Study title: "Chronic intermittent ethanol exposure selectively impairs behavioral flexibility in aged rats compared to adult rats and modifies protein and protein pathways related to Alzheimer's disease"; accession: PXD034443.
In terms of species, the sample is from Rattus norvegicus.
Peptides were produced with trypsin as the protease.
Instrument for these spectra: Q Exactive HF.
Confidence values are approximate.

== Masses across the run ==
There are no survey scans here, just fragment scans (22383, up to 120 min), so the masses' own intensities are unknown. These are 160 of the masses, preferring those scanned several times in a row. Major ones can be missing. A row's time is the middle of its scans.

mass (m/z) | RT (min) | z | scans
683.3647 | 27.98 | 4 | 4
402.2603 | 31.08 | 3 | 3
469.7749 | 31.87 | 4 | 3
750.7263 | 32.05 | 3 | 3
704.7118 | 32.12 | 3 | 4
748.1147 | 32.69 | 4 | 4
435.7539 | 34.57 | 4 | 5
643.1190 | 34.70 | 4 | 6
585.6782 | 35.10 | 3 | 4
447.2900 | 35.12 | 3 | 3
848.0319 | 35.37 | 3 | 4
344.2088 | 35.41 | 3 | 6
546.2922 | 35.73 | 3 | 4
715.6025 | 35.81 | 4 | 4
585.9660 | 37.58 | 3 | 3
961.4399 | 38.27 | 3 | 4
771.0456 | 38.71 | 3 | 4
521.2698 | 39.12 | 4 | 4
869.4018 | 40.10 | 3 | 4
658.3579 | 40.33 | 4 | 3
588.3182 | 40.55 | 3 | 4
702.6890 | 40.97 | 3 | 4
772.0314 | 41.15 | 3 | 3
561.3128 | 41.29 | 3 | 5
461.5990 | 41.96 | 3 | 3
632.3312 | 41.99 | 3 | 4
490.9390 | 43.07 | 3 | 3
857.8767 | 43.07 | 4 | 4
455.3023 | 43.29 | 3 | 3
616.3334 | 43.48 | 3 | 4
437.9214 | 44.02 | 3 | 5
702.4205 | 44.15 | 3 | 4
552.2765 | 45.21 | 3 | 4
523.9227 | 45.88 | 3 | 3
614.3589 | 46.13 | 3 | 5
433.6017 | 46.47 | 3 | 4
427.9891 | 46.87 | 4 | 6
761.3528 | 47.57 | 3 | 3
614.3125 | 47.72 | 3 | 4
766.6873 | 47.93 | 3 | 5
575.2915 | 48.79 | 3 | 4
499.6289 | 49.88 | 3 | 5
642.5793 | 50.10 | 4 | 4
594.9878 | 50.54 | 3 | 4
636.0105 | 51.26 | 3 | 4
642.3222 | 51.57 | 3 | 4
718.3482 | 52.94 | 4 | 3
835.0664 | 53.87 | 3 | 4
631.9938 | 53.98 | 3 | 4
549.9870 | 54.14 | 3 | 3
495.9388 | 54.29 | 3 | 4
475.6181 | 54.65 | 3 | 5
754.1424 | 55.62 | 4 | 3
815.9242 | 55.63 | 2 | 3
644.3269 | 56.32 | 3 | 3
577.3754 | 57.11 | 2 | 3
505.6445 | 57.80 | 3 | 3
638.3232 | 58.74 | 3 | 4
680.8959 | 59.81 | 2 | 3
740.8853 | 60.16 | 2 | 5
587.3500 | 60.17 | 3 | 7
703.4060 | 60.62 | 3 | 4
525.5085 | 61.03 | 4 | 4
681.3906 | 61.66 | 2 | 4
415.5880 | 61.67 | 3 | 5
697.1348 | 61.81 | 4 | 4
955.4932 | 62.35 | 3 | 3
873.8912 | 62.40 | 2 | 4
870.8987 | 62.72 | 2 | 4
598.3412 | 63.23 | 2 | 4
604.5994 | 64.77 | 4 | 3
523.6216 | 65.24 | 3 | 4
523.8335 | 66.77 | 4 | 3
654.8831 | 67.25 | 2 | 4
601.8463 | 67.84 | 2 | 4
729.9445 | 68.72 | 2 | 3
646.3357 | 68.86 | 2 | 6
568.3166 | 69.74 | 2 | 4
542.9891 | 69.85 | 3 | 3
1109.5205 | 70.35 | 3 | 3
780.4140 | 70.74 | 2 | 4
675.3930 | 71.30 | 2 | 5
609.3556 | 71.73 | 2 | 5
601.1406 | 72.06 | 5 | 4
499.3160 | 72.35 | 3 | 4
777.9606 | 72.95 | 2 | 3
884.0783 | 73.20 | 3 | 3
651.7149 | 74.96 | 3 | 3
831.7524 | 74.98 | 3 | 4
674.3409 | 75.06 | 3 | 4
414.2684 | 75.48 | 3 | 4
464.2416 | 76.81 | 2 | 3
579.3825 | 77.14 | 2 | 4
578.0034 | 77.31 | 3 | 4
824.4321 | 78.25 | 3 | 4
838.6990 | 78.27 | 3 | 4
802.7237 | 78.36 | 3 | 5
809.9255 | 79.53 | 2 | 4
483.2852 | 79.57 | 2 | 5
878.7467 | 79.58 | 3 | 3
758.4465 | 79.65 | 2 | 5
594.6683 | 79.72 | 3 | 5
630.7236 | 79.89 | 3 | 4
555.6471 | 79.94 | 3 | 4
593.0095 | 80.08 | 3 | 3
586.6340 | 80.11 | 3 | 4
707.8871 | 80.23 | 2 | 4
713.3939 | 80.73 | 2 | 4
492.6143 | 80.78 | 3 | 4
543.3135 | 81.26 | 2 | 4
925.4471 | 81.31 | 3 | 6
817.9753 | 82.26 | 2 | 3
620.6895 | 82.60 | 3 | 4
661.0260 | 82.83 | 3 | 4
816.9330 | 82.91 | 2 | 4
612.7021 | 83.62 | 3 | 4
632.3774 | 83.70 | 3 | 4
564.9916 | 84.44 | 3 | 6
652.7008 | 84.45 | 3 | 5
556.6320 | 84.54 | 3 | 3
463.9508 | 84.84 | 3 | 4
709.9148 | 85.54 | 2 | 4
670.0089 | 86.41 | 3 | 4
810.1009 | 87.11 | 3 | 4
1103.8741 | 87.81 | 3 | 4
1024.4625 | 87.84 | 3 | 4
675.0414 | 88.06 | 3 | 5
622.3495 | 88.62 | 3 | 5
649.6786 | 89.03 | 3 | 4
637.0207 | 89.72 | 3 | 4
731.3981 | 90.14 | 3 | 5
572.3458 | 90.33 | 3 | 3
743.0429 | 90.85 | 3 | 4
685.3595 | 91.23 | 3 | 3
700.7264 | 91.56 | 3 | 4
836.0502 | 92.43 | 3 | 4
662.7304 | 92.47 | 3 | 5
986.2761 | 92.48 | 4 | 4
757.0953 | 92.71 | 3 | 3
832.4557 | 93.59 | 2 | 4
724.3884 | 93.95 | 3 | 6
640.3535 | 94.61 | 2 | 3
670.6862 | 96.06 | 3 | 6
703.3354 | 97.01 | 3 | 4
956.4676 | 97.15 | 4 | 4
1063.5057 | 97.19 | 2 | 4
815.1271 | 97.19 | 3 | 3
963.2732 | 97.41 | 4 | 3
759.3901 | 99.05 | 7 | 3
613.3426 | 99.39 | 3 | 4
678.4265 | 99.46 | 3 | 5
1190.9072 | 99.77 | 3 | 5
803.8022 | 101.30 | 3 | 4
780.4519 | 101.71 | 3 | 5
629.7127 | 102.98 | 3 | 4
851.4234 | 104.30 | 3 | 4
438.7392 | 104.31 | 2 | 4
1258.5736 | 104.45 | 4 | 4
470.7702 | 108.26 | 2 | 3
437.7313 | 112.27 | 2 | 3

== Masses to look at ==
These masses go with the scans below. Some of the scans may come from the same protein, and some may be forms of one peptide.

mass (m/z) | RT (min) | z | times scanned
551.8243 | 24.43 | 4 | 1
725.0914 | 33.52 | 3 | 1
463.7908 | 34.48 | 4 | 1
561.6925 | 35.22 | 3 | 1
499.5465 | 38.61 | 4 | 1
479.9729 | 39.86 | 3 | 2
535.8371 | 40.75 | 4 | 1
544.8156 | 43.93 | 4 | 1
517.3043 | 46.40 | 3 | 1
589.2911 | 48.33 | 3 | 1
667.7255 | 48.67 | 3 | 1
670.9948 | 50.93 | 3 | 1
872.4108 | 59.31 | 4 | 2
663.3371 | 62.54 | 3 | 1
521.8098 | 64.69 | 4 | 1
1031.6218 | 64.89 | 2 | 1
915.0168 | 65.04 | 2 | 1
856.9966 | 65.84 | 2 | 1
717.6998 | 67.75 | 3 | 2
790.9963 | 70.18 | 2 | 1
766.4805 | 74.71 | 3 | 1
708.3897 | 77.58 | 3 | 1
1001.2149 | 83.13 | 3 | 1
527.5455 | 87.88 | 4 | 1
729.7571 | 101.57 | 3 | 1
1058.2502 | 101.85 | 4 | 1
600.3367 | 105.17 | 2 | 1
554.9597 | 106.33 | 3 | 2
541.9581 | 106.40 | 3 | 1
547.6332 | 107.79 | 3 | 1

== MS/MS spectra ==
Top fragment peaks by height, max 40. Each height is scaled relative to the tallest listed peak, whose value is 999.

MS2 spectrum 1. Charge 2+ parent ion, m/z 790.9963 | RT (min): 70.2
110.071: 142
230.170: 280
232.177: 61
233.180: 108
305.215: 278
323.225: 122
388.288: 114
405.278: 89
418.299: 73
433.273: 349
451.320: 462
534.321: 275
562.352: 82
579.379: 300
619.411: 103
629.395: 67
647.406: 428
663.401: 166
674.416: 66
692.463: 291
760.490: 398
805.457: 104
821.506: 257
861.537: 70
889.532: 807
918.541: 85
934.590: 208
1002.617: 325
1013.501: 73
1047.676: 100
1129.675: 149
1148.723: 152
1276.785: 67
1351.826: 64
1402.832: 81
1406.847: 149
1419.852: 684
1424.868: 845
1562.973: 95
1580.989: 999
Sequences that fit: {"[TMTpro]-QTLLEIQK[TMTpro]": "firm"}
Fragment annotation: 451.320: y1; 579.379: y2; 692.463: y3; 821.506: y4; 934.590: y5; 1047.676: y6; 1148.723: y7; 433.273: b1; 534.321: b2; 647.406: b3; 760.490: b4; 889.532: b5; 1002.617: b6; 562.352: y2-NH3; 629.395: b3-H2O; 405.278: a1; 619.411: a3; 861.537: a5; 1580.989: prec; 305.215: whole tag

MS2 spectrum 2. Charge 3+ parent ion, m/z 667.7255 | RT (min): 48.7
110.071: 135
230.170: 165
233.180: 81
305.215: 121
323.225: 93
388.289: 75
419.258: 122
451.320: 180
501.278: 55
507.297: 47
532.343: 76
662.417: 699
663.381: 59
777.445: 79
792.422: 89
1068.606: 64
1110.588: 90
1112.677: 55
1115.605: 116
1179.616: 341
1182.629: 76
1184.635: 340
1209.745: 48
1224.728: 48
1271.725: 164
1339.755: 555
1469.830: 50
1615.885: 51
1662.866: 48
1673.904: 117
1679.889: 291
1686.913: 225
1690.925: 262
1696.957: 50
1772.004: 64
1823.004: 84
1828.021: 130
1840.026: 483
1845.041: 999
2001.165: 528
Sequences that fit: {"[TMTpro]-NLMEK[TMTpro]DPNK[TMTpro]": "firm"}
Fragment annotation: 451.320: y1; 662.417: y3; 777.445: y4; 1209.745: y5; 1469.830: y7; 419.258: b1; 532.343: b2; 663.381: b3; 792.422: b4; 1224.728: b5; 1339.755: b6; 2001.165: prec; 305.215: whole tag

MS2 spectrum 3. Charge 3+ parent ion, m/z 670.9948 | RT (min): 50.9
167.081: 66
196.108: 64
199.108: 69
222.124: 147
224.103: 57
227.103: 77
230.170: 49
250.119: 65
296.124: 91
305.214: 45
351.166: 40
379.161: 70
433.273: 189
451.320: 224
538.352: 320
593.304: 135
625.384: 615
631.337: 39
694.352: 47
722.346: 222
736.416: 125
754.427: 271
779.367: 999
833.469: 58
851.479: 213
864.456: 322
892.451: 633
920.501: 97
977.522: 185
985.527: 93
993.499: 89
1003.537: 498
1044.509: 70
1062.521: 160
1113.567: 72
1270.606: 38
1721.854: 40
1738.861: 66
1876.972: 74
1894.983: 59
Sequences that fit: none found

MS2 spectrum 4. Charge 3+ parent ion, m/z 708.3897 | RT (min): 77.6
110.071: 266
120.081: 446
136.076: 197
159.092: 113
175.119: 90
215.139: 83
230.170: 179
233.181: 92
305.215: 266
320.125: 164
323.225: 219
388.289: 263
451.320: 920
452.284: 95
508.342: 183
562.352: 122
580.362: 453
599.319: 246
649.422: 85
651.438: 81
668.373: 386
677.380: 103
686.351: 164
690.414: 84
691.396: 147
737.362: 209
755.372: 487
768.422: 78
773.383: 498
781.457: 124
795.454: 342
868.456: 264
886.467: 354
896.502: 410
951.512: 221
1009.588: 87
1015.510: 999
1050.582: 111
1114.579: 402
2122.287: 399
Sequences that fit: {"[TMTpro]-FM[Oxidation]SSIEVITSQEK[TMTpro]": "firm"}
Fragment annotation: 451.320: y1; 580.362: y2; 795.454: y4; 896.502: y5; 1009.588: y6; 452.284: b1; 599.319: b2; 686.351: b3; 773.383: b4; 886.467: b5; 1015.510: b6; 1114.579: b7; 562.352: y2-H2O; 690.414: y3-H2O; 691.396: y3-NH3; 755.372: b4-H2O; 868.456: b5-H2O; 951.512: b6-CH4SO; 1050.582: b7-CH4SO; 215.139: int(IT); 120.081: imm F; 305.215: whole tag

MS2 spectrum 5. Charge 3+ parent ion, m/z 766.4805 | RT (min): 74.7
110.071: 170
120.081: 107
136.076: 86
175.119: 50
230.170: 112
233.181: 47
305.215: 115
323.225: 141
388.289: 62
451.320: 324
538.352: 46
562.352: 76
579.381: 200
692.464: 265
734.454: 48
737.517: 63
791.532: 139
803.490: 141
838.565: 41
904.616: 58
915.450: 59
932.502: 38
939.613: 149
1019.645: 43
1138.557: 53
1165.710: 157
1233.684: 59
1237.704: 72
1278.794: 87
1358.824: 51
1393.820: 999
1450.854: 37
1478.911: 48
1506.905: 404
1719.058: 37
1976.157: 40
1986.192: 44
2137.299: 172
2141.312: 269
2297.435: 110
Sequences that fit: {"[TMTpro]-K[TMTpro]TTPELDIVLQK[TMTpro]": "firm"}
Fragment annotation: 451.320: y1; 579.381: y2; 692.464: y3; 791.532: y4; 904.616: y5; 1019.645: y6; 1358.824: y9; 737.517: b1; 838.565: b2; 939.613: b3; 1165.710: b5; 1278.794: b6; 1393.820: b7; 1506.905: b8; 803.490: b9²⁺; 1719.058: b10; 562.352: y2-NH3; 1478.911: a8; 2297.435: prec; 305.215: whole tag

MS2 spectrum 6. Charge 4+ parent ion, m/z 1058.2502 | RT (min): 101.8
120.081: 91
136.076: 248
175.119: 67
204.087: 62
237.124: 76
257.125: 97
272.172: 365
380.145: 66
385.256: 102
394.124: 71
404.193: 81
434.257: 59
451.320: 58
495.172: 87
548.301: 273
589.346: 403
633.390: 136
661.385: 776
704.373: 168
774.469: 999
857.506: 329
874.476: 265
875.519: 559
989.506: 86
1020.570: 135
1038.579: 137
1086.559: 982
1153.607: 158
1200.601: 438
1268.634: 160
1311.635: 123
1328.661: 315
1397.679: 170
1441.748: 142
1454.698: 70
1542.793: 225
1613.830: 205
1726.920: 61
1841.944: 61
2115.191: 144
Sequences that fit: {"[TMTpro]-ENIITYDDEGGGEEDTEAFDIATLQNPDGINGFIPR": "good"}
Fragment annotation: 175.119: y1; 272.172: y2; 385.256: y3; 589.346: y5; 434.257: b1; 548.301: b2; 661.385: b3; 774.469: b4; 875.519: b5; 1038.579: b6; 1153.607: b7; 1268.634: b8; 1397.679: b9; 1454.698: b10; 857.506: b5-H2O; 1020.570: b6-H2O; 633.390: a3; 380.145: int(TYD); 394.124: int(YDD); 495.172: int(TYDD); 120.081: imm F; 136.076: imm Y

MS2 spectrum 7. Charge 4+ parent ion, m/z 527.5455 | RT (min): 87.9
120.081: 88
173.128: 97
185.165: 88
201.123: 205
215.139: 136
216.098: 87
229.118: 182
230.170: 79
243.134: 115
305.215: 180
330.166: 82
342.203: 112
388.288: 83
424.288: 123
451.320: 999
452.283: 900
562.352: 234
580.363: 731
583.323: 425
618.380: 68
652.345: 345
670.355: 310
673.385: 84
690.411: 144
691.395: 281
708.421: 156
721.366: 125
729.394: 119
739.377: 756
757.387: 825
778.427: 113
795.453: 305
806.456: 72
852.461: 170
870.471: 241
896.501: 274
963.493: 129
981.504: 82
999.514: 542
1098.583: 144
Relative to scan 4, this peptide measures about 15.99 Da lighter. Shared peaks include that scan's b1, y1, y2, y4 and y5. Shifted by that mass: that scan's b2 to 583.323, b3 to 670.355, b4 to 757.387, b5 to 870.471, b6 to 999.514.
Sequences that fit: {"[TMTpro]-FMSSIEVITSQEK[TMTpro]": "firm"}
Fragment annotation: 451.320: y1; 580.363: y2; 708.421: y3; 795.453: y4; 896.501: y5; 452.283: b1; 583.323: b2; 670.355: b3; 757.387: b4; 870.471: b5; 999.514: b6; 1098.583: b7; 562.352: y2-H2O; 690.411: y3-H2O; 691.395: y3-NH3; 778.427: y4-NH3; 652.345: b3-H2O; 739.377: b4-H2O; 852.461: b5-H2O; 981.504: b6-H2O; 424.288: a1; 729.394: a4; 173.128: int(SI-CO); 201.123: int(SI); 215.139: int(IT); 216.098: int(SQ); 229.118: int(EV); 243.134: int(IE); 330.166: int(SIE); 342.203: int(IEV); 120.081: imm F; 305.215: whole tag

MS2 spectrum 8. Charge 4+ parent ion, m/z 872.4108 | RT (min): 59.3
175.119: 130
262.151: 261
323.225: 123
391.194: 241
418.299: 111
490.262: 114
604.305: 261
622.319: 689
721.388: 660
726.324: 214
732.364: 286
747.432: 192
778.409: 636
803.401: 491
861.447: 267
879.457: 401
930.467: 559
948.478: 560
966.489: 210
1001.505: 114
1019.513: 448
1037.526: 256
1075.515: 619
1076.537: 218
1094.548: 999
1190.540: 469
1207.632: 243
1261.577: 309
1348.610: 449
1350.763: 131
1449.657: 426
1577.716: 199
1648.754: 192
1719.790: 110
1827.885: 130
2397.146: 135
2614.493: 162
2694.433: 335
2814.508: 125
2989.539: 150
Sequences that fit: {"[TMTpro]-MADVGTSAGISETDGAAAQTSADGSQAQNVESR": "firm"}
Fragment annotation: 175.119: y1; 262.151: y2; 391.194: y3; 490.262: y4; 604.305: y5; 732.364: y6; 803.401: y7; 1075.515: y10; 1190.540: y11; 1261.577: y12; 1348.610: y13; 1449.657: y14; 1577.716: y15; 1648.754: y16; 1719.790: y17; 622.319: b3; 721.388: b4; 778.409: b5; 879.457: b6; 966.489: b7; 1037.526: b8; 1094.548: b9; 1207.632: b10; 861.447: b6-H2O; 948.478: b7-H2O; 1019.513: b8-H2O; 1076.537: b9-H2O

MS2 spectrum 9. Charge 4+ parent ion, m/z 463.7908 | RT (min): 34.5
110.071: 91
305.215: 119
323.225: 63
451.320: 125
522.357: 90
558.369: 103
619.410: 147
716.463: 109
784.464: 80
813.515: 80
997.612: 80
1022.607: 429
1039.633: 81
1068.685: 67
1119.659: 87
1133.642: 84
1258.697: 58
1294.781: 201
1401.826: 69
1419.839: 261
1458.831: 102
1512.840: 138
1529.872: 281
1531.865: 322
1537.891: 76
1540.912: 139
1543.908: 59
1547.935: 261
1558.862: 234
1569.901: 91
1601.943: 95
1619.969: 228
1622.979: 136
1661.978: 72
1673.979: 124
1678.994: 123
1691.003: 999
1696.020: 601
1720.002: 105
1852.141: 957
Sequences that fit: {"[TMTpro]-PRPEVRPPPAK[TMTpro]": "firm"}
Fragment annotation: 451.320: y1; 522.357: y2; 619.410: y3; 716.463: y4; 813.515: y5; 1068.685: y7; 1294.781: y9; 558.369: b2; 784.464: b4; 1039.633: b6; 1401.826: b10; 1022.607: b6-NH3; 1119.659: b7-NH3; 1852.141: prec; 305.215: whole tag

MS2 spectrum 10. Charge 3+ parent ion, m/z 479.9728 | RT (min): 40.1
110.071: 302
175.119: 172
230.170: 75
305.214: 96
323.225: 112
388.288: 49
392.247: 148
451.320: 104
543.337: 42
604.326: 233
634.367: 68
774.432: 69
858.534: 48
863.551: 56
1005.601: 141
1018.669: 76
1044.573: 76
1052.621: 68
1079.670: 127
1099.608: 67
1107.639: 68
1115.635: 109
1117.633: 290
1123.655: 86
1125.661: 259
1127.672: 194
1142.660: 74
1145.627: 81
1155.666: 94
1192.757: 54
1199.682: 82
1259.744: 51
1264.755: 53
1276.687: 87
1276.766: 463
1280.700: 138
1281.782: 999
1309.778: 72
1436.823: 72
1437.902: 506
Sequences that fit: {"[TMTpro]-DK[TMTpro]VAGLAR": "good"}
Fragment annotation: 175.119: y1; 1018.669: y7; 1079.670: b5; 1192.757: b6; 392.247: a1; 1437.902: prec; 305.214: whole tag

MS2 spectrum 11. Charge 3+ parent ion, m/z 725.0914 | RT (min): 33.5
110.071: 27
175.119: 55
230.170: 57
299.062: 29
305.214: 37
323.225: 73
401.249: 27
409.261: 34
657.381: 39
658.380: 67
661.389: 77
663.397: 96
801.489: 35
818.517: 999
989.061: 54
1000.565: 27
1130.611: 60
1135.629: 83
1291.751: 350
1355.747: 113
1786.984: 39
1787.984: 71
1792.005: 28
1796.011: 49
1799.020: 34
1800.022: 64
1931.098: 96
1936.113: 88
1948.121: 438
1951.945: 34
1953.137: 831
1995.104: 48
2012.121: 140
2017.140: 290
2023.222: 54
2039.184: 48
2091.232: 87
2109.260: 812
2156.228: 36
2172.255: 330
Sequences that fit: {"[TMTpro]-NLM[Oxidation]EK[TMTpro]DPNK[TMTpro]R": "tentative"}
Fragment annotation: 175.119: y1; 818.517: y4; 1355.747: b6; 801.489: y4-NH3; 401.249: y4-NH3²⁺; 1291.751: b6-CH4SO; 305.214: whole tag

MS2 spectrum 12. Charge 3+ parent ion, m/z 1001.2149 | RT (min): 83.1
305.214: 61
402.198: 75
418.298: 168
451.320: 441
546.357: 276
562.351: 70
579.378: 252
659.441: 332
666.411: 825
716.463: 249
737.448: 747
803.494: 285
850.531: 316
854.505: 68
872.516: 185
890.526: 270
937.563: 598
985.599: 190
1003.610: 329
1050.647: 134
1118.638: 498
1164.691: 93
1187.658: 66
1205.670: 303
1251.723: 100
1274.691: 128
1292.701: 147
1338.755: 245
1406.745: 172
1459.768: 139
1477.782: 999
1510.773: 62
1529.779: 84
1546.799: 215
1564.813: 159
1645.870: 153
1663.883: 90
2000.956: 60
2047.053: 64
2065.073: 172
Sequences that fit: {"[TMTpro]-LQLGSSLDSSNASVSSNLSLASQK[TMTpro]": "firm"}
Fragment annotation: 451.320: y1; 579.378: y2; 666.411: y3; 737.448: y4; 850.531: y5; 937.563: y6; 1050.647: y7; 1164.691: y8; 1251.723: y9; 1338.755: y10; 418.298: b1; 546.357: b2; 659.441: b3; 716.463: b4; 803.494: b5; 890.526: b6; 1003.610: b7; 1118.638: b8; 1205.670: b9; 1292.701: b10; 1406.745: b11; 1477.782: b12; 1564.813: b13; 1663.883: b14; 2065.073: b18; 562.351: y2-NH3; 872.516: b6-H2O; 985.599: b7-H2O; 1187.658: b9-H2O; 1274.691: b10-H2O; 1459.768: b12-H2O; 1546.799: b13-H2O; 1645.870: b14-H2O; 2047.053: b18-H2O; 402.198: int(SSNL); 305.214: whole tag

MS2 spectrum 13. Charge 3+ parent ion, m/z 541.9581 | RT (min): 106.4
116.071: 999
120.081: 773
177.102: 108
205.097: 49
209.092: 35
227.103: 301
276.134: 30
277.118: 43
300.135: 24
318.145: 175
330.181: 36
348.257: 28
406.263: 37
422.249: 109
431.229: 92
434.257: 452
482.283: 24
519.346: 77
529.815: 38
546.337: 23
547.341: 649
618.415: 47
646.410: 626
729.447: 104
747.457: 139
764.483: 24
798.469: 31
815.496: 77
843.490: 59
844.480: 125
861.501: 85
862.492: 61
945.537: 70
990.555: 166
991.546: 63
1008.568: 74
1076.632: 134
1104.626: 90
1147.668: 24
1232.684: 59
Sequences that fit: no peptide assigned

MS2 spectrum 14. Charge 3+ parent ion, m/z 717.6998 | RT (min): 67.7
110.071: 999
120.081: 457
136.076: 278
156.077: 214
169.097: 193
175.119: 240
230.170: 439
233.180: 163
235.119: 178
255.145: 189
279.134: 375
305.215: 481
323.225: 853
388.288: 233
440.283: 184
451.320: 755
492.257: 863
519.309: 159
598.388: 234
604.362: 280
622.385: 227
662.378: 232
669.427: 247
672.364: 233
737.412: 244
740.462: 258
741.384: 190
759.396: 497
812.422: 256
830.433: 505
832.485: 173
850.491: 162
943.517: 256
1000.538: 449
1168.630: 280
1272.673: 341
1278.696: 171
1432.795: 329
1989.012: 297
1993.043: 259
Sequences that fit: {"SSGNSADDLANVAVIDGNK[TMTpro]": "tentative"}
Fragment annotation: 451.320: y1; 622.385: y3; 737.412: y4; 850.491: y5; 832.485: y5-H2O; 305.215: whole tag

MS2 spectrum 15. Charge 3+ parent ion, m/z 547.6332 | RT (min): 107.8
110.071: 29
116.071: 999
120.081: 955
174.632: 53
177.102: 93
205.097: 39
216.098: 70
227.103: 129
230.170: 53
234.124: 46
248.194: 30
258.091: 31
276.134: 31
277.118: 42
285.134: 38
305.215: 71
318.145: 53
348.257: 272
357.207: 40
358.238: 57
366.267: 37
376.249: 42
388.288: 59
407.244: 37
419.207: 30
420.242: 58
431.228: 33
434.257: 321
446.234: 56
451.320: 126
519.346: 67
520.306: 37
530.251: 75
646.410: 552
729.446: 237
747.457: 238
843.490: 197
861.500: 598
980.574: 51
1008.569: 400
Sequences that fit: {"[TMTpro]-EIVTNFLAGFEP": "firm"}
Fragment annotation: 116.071: y1; 434.257: b1; 646.410: b3; 747.457: b4; 861.500: b5; 1008.569: b6; 227.103: y2-H2O; 729.446: b4-H2O; 843.490: b5-H2O; 519.346: a2; 980.574: a6; 177.102: int(GF-CO); 205.097: int(GF); 216.098: int(TN); 276.134: int(AGF); 277.118: int(FE); 120.081: imm F; 305.215: whole tag

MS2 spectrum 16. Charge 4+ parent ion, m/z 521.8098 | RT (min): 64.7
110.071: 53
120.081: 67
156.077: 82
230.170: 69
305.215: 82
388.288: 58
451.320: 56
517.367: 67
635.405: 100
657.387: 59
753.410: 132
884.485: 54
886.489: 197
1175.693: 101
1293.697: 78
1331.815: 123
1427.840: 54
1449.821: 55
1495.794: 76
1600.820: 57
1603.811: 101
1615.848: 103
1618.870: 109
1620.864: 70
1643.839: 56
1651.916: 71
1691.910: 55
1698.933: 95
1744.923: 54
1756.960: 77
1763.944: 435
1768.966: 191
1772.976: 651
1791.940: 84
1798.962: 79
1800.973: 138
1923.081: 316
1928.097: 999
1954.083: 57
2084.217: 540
Sequences that fit: no peptide assigned

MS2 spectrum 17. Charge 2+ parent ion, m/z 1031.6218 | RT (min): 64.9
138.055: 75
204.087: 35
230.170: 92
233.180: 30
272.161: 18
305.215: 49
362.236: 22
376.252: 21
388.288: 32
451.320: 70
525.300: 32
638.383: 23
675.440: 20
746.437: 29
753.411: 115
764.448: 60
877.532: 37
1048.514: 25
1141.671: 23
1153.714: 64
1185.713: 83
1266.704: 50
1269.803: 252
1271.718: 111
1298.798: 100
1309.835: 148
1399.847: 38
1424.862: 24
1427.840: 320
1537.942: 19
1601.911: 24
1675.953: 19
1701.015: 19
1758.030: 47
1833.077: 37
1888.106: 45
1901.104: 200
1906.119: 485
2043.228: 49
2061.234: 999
Sequences that fit: {"[TMTpro]-GYLDK[TMTpro]LEPSK[TMTpro]": "firm"}
Fragment annotation: 451.320: y1; 764.448: y4; 877.532: y5; 1309.835: y6; 1424.862: y7; 1537.942: y8; 1701.015: y9; 362.236: b1; 525.300: b2; 638.383: b3; 753.411: b4; 1185.713: b5; 1298.798: b6; 1427.840: b7; 746.437: y4-H2O; 1399.847: a7; 675.440: int(K[TMTpro]LE); 305.215: whole tag

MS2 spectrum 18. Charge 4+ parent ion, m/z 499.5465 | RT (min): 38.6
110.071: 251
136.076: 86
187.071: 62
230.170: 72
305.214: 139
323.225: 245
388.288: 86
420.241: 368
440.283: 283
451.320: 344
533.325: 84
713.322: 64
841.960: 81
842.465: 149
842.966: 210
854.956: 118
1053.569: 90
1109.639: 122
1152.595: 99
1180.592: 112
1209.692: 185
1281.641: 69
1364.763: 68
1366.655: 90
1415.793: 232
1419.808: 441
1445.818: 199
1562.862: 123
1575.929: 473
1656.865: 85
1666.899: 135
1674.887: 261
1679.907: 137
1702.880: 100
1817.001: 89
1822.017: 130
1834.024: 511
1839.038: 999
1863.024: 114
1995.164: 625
Sequences that fit: {"[TMTpro]-DIPRPSRPASYK[TMTpro]": "good"}
Fragment annotation: 451.320: y1; 1209.692: y8; 1575.929: y11; 420.241: b1; 533.325: b2; 1445.818: y10-NH3; 1109.639: b7-NH3; 1364.763: b10-NH3; 1995.164: prec; 136.076: imm Y; 305.214: whole tag

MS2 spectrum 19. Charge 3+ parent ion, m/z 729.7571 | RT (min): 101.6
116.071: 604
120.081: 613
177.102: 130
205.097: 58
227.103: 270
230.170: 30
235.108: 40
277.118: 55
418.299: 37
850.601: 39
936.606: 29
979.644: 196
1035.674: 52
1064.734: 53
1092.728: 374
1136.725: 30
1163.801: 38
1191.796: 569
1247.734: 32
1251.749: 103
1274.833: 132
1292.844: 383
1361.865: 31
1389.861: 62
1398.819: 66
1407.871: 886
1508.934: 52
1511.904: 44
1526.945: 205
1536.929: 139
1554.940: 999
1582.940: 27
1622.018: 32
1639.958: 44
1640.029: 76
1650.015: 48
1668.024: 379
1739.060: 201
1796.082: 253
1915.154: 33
Against scan 15, this peptide measures about 546.37 Da heavier. Recurring here: that scan's y1. Shifted by that mass: that scan's b5 to 1407.871 (b7 here), b6 to 1554.940 (b8 here).
Sequences that fit: {"[TMTpro]-LK[TMTpro]EIVTN[Deamidated]FLAGFEP": "firm"}
Fragment annotation: 116.071: y1; 418.299: b1; 850.601: b2; 979.644: b3; 1092.728: b4; 1191.796: b5; 1292.844: b6; 1407.871: b7; 1554.940: b8; 1668.024: b9; 1739.060: b10; 1796.082: b11; 227.103: y2-H2O; 1274.833: b6-H2O; 1389.861: b7-H2O; 1536.929: b8-H2O; 1650.015: b9-H2O; 1064.734: a4; 1163.801: a5; 1526.945: a8; 1640.029: a9; 177.102: int(GF-CO); 205.097: int(GF); 277.118: int(FE); 120.081: imm F

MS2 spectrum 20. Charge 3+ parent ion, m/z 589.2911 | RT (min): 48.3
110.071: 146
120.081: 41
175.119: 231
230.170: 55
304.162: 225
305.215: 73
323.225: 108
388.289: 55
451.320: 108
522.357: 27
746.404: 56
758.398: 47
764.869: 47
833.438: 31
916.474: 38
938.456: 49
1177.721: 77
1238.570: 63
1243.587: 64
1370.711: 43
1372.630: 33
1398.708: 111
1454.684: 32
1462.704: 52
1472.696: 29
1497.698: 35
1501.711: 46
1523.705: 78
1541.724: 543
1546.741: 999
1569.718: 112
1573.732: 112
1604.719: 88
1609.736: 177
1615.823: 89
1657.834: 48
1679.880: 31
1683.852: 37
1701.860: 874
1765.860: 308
Sequences that fit: {"[TMTpro]-TGTAEM[Oxidation]SSILEER plus a sodium ion in place of a proton (+21.982 Da), site not determined": "tentative"}
Fragment annotation: 175.119: y1; 304.162: y2; 746.404: y6; 833.438: y7; 1462.704: b11; 916.474: y8-CH4SO; 1398.708: b11-CH4SO; 1573.732: b12-H2O; 1765.860: prec; 305.215: whole tag

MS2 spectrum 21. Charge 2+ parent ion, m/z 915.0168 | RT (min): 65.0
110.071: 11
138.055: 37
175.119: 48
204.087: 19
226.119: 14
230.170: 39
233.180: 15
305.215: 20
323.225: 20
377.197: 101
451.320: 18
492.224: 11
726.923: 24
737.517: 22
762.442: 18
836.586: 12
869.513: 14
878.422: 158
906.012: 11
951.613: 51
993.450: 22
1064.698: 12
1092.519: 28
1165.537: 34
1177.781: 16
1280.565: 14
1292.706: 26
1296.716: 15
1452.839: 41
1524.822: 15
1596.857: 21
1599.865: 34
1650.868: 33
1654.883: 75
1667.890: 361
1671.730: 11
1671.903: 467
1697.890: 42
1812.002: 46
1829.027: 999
Sequences that fit: {"[TMTpro]-K[TMTpro]VDLIC[Carbamidomethyl]DAMR": "firm"}
Fragment annotation: 175.119: y1; 377.197: y3; 492.224: y4; 878.422: y7; 993.450: y8; 1092.519: y9; 737.517: b1; 836.586: b2; 951.613: b3; 1064.698: b4; 1177.781: b5; 1452.839: b7; 726.923: b7²⁺; 762.442: b8²⁺; 906.012: prec-H2O²⁺; 1829.027: prec; 305.215: whole tag

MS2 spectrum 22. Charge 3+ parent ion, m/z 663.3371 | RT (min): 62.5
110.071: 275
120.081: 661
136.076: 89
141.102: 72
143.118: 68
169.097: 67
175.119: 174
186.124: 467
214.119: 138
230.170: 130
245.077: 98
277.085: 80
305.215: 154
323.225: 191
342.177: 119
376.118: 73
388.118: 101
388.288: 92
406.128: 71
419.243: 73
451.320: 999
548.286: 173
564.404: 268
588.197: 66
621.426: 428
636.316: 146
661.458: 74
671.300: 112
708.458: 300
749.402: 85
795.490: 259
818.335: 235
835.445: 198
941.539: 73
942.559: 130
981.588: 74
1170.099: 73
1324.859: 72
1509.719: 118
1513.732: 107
Sequences that fit: {"NVQAEEM[Oxidation]VEFSSGLK[TMTpro]": "firm"}
Fragment annotation: 451.320: y1; 564.404: y2; 621.426: y3; 708.458: y4; 795.490: y5; 942.559: y6; 214.119: b2; 342.177: b3; 671.300: b6; 818.335: b7; 186.124: a2; 277.085: int(EM[Oxidation]); 388.118: int(EEM[Oxidation]-H2O); 406.128: int(EEM[Oxidation]); 120.081: imm F; 305.215: whole tag

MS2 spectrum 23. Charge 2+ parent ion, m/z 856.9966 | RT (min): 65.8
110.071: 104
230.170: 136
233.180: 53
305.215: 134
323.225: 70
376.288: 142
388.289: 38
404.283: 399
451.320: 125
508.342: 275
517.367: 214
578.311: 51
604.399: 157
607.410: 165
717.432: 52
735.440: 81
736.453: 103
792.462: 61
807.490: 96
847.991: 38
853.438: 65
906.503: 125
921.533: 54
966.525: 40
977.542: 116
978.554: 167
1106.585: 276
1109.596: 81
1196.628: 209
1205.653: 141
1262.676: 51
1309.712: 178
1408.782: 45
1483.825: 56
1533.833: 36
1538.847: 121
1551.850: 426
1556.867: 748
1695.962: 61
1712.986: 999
Sequences that fit: {"[TMTpro]-VISMGNAEVGK[TMTpro]": "firm"}
Fragment annotation: 451.320: y1; 508.342: y2; 607.410: y3; 736.453: y4; 807.490: y5; 921.533: y6; 978.554: y7; 1109.596: y8; 1196.628: y9; 1309.712: y10; 404.283: b1; 517.367: b2; 604.399: b3; 735.440: b4; 792.462: b5; 906.503: b6; 977.542: b7; 1106.585: b8; 1205.653: b9; 1262.676: b10; 717.432: b4-H2O; 376.288: a1; 847.991: prec-H2O²⁺; 1712.986: prec; 305.215: whole tag

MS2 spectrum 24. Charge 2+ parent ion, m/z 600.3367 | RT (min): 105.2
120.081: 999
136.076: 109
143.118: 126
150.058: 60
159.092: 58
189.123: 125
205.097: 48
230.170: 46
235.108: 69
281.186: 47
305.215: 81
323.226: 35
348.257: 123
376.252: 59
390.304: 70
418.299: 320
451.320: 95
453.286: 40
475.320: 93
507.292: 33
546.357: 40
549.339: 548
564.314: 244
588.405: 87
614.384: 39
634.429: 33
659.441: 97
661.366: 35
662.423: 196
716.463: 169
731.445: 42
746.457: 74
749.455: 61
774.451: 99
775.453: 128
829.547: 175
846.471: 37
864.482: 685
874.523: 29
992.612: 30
Sequences that fit: {"[TMTpro]-IMISDFGL": "firm"}
Fragment annotation: 189.123: y2; 418.299: b1; 549.339: b2; 662.423: b3; 749.455: b4; 864.482: b5; 731.445: b4-H2O; 846.471: b5-H2O; 390.304: a1; 634.429: a3; 205.097: int(FG); 120.081: imm F; 305.215: whole tag

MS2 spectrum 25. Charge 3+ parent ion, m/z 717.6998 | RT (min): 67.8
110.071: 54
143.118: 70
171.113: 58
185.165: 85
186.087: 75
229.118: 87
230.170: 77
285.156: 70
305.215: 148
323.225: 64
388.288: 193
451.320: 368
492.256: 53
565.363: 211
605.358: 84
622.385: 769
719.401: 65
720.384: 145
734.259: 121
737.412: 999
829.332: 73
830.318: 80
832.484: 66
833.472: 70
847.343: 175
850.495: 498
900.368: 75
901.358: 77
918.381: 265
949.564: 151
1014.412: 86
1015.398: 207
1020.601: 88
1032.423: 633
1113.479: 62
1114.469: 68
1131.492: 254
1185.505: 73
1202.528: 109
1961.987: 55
Sequences that fit: {"SSGNSADDLANVAVIDGNK[TMTpro]": "firm"}
Fragment annotation: 451.320: y1; 565.363: y2; 622.385: y3; 737.412: y4; 850.495: y5; 949.564: y6; 1020.601: y7; 734.259: b8; 847.343: b9; 918.381: b10; 1032.423: b11; 1131.492: b12; 1202.528: b13; 605.358: y3-NH3; 719.401: y4-H2O; 720.384: y4-NH3; 832.484: y5-H2O; 833.472: y5-NH3; 829.332: b9-H2O; 830.318: b9-NH3; 900.368: b10-H2O; 901.358: b10-NH3; 1014.412: b11-H2O; 1015.398: b11-NH3; 1113.479: b12-H2O; 1114.469: b12-NH3; 1185.505: b13-NH3; 143.118: int(VA-CO); 171.113: int(VA); 186.087: int(AN); 229.118: int(DL); 285.156: int(ANV); 305.215: whole tag

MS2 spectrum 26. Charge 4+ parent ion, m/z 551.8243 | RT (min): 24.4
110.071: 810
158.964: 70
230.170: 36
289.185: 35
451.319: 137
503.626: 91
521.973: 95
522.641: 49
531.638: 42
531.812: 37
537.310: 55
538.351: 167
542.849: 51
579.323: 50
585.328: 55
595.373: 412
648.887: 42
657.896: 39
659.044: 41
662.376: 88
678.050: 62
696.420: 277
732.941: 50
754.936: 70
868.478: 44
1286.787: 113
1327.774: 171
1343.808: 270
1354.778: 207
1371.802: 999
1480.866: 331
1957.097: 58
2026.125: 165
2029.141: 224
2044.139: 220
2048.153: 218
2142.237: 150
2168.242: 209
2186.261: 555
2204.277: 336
Sequences that fit: {"[TMTpro]-RPRPTTVTTGHTGSK[TMTpro]": "good"}
Fragment annotation: 451.319: y1; 538.351: y2; 595.373: y3; 696.420: y4; 657.896: b9²⁺; 1371.802: b10; 754.936: b11²⁺; 503.626: b11³⁺; 537.310: b12³⁺; 585.328: b14³⁺; 289.185: y3-H2O²⁺; 648.887: b9-H2O²⁺; 1354.778: b10-NH3; 868.478: b14-H2O²⁺; 1343.808: a10; 2204.277: prec; 110.071: imm H

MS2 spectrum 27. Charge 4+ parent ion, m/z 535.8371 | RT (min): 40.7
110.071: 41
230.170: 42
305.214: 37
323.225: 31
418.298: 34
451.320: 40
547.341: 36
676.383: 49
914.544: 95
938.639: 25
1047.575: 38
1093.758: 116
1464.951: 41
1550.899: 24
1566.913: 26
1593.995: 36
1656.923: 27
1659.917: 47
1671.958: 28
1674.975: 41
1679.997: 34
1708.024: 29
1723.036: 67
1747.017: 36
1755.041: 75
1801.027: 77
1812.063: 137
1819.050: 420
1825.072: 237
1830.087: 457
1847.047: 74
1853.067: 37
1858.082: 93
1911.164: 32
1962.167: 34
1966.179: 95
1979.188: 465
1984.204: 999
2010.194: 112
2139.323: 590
Sequences that fit: {"[TMTpro]-IEETNRPLK[TMTpro]K[TMTpro]": "good"}
Fragment annotation: 451.320: y1; 1093.758: y4; 1464.951: y7; 1593.995: y8; 1723.036: y9; 418.298: b1; 547.341: b2; 676.383: b3; 1047.575: b6; 305.214: whole tag

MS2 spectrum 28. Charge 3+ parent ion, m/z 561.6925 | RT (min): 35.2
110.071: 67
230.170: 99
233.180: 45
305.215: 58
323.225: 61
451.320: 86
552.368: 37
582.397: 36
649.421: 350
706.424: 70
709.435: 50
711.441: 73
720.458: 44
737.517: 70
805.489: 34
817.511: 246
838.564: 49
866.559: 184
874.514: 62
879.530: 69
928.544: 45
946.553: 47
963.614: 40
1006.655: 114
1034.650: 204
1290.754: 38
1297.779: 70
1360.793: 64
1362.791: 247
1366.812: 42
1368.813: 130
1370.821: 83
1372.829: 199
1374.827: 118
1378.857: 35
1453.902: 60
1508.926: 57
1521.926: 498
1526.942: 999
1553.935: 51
Sequences that fit: {"[TMTpro]-K[TMTpro]EPAPTK[TMTpro]": "firm"}
Fragment annotation: 451.320: y1; 552.368: y2; 649.421: y3; 720.458: y4; 817.511: y5; 946.553: y6; 737.517: b1; 866.559: b2; 963.614: b3; 1034.650: b4; 928.544: y6-H2O; 838.564: a2; 1006.655: a4; 305.215: whole tag

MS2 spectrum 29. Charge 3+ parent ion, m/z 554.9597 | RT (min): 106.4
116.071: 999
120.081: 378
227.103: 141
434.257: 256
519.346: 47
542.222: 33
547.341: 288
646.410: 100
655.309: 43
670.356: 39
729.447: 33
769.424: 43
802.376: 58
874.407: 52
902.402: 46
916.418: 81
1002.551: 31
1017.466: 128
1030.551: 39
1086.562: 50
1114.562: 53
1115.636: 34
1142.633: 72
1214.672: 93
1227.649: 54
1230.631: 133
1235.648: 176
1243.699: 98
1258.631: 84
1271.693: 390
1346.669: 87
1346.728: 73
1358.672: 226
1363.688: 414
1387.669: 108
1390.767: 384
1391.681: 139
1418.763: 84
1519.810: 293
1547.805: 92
Sequences that fit: unassigned

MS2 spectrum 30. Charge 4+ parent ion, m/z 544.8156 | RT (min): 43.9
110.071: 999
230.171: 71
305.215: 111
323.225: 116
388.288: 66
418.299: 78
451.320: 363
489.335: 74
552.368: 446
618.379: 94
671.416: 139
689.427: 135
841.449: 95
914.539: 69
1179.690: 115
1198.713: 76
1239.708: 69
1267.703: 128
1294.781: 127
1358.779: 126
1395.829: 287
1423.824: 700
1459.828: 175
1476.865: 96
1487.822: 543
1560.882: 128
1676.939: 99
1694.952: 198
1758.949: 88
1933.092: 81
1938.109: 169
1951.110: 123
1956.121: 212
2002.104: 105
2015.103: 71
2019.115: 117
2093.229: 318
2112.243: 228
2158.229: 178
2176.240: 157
Sequences that fit: {"[TMTpro]-IAEM[Oxidation]GRPILGEHTK[TMTpro]": "firm"}
Fragment annotation: 451.320: y1; 552.368: y2; 689.427: y3; 1198.713: y8; 1758.949: y13; 418.299: b1; 489.335: b2; 618.379: b3; 1358.779: b10; 1487.822: b11; 671.416: y3-H2O; 1694.952: y13-CH4SO; 914.539: b6-CH4SO; 1294.781: b10-CH4SO; 1423.824: b11-CH4SO; 1560.882: b12-CH4SO; 1459.828: a11; 2176.240: prec; 110.071: imm H; 305.215: whole tag

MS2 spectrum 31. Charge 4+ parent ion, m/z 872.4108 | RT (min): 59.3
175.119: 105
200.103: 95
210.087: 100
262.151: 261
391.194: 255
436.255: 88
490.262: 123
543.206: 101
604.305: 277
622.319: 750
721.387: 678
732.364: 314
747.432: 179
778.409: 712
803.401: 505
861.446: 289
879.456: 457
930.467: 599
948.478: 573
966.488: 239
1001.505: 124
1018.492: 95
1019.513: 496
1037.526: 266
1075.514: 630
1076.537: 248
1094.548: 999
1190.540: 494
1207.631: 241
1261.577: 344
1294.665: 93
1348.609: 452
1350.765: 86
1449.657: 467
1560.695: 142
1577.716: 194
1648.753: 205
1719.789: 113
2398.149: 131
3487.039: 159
The same precursor as scan 8 and at about the same time. Shared peaks include scan 8's y10, y11, y12, y13, y14, y15, y16 and y17.
Sequences that fit: {"[TMTpro]-MADVGTSAGISETDGAAAQTSADGSQAQNVESR": "firm"}
Fragment annotation: 175.119: y1; 262.151: y2; 391.194: y3; 490.262: y4; 604.305: y5; 732.364: y6; 803.401: y7; 1018.492: y9; 1075.514: y10; 1190.540: y11; 1261.577: y12; 1348.609: y13; 1449.657: y14; 1577.716: y15; 1648.753: y16; 1719.789: y17; 436.255: b1; 622.319: b3; 721.387: b4; 778.409: b5; 879.456: b6; 966.488: b7; 1037.526: b8; 1094.548: b9; 1207.631: b10; 1294.665: b11; 1560.695: y15-NH3; 861.446: b6-H2O; 948.478: b7-H2O; 1019.513: b8-H2O; 1076.537: b9-H2O; 200.103: int(AQ)

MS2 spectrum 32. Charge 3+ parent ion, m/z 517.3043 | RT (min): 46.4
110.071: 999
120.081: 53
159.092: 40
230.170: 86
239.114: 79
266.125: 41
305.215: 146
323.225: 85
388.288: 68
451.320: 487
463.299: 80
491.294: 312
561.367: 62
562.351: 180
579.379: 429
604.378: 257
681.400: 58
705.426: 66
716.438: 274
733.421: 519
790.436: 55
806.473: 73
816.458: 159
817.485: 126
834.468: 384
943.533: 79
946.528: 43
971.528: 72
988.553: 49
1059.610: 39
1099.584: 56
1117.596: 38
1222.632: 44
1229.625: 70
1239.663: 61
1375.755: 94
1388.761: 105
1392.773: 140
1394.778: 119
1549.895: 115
Sequences that fit: {"[TMTpro]-WLETHQK[TMTpro]": "firm"}
Fragment annotation: 451.320: y1; 579.379: y2; 716.438: y3; 817.485: y4; 946.528: y5; 1059.610: y6; 491.294: b1; 604.378: b2; 733.421: b3; 834.468: b4; 971.528: b5; 1099.584: b6; 561.367: y2-H2O; 562.351: y2-NH3; 816.458: b4-H2O; 463.299: a1; 705.426: a3; 806.473: a4; 943.533: a5; 1549.895: prec; 239.114: int(TH); 266.125: int(HQ); 110.071: imm H; 159.092: imm W; 305.215: whole tag

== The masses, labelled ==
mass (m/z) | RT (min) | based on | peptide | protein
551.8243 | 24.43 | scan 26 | [TMTpro]-RPRPTTVTTGHTGSK[TMTpro] | Camk1d
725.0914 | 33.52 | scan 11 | [TMTpro]-NLM[Oxidation]EK[TMTpro]DPNK[TMTpro]R (uncertain) | Camk1d, if the peptide is right
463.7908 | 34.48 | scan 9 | [TMTpro]-PRPEVRPPPAK[TMTpro] | Mobp
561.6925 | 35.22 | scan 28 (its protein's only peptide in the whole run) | [TMTpro]-K[TMTpro]EPAPTK[TMTpro] | Brd4 (rests on one peptide)
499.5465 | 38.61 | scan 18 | [TMTpro]-DIPRPSRPASYK[TMTpro] | Tnik
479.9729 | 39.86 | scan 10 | [TMTpro]-DK[TMTpro]VAGLAR | Elp1
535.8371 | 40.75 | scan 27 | [TMTpro]-IEETNRPLK[TMTpro]K[TMTpro] | Tnik
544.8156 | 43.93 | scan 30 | [TMTpro]-IAEM[Oxidation]GRPILGEHTK[TMTpro] | Slc8a1
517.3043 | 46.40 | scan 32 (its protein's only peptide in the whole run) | [TMTpro]-WLETHQK[TMTpro] | Wdsub1 (rests on one peptide)
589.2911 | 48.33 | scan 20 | [TMTpro]-TGTAEM[Oxidation]SSILEER + a sodium ion in place of a proton (+21.982 Da) (site open) (only a guess) | Atp5f1a, if the peptide is right
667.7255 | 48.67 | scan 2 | [TMTpro]-NLMEK[TMTpro]DPNK[TMTpro] | Camk1d
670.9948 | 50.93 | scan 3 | unknown | -
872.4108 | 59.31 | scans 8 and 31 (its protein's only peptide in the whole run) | [TMTpro]-MADVGTSAGISETDGAAAQTSADGSQAQNVESR | Maged1 (rests on one peptide)
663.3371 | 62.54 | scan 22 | NVQAEEM[Oxidation]VEFSSGLK[TMTpro] | Atp5f1a
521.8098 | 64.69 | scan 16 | unknown | -
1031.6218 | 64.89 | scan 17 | [TMTpro]-GYLDK[TMTpro]LEPSK[TMTpro] | Atp5f1a
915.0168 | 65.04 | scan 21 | [TMTpro]-K[TMTpro]VDLIC[Carbamidomethyl]DAMR | Elp1
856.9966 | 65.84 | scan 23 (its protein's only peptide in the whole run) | [TMTpro]-VISMGNAEVGK[TMTpro] | Dnajc27 (rests on one peptide)
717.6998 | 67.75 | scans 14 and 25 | SSGNSADDLANVAVIDGNK[TMTpro] | Elp1
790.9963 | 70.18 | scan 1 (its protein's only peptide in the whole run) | [TMTpro]-QTLLEIQK[TMTpro] | Clcc1 (rests on one peptide)
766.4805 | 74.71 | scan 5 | [TMTpro]-K[TMTpro]TTPELDIVLQK[TMTpro] | Elp1
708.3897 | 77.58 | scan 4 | [TMTpro]-FM[Oxidation]SSIEVITSQEK[TMTpro] | Slc8a1
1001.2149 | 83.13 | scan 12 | [TMTpro]-LQLGSSLDSSNASVSSNLSLASQK[TMTpro] | Camk1d
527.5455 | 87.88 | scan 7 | [TMTpro]-FMSSIEVITSQEK[TMTpro] | Slc8a1
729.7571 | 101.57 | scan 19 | [TMTpro]-LK[TMTpro]EIVTN[Deamidated]FLAGFEP | Atp5f1a
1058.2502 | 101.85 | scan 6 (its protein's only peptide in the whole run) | [TMTpro]-ENIITYDDEGGGEEDTEAFDIATLQNPDGINGFIPR | Cdh11 (rests on one peptide)
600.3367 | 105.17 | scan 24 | [TMTpro]-IMISDFGL | Camk1d
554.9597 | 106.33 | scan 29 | unknown | -
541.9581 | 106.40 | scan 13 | unknown | -
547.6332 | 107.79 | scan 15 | [TMTpro]-EIVTNFLAGFEP | Atp5f1a

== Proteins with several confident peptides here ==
- Scans 2, 12, 24 and 26: 4 peptides of calcium/calmodulin-dependent protein kinase (Camk1d, A6JLY7). These scans cover residues 161-168, 258-266, 322-345 and 371-385 of its 385 residues. Scan 11 may belong here too.
- Scans 4, 7 and 30: 2 peptides of Sodium/calcium exchanger 1 (Slc8a1, Q01728). These scans cover residues 96-108 and 696-709 of its 971 residues.
- Scans 5, 10, 21 and 25: 4 peptides of Elongator complex protein 1 (Elp1, Q8VHU4). These scans cover residues 380-398, 814-823, 845-856 and 1042-1049 of its 1331 residues. Scan 14 may belong here too.
- Scans 15, 17, 19 and 22: 4 peptides of ATP synthase F(1) complex subunit alpha, mitochondrial (Atp5f1a, P15999). These scans cover residues 89-103, 494-503 and 540-553 of its 553 residues. Scan 20 may belong here too.
- Scans 18 and 27: 2 peptides of non-specific serine/threonine protein kinase (Tnik, A0A0G2K490). These scans cover residues 786-797 and 816-825 of its 1360 residues.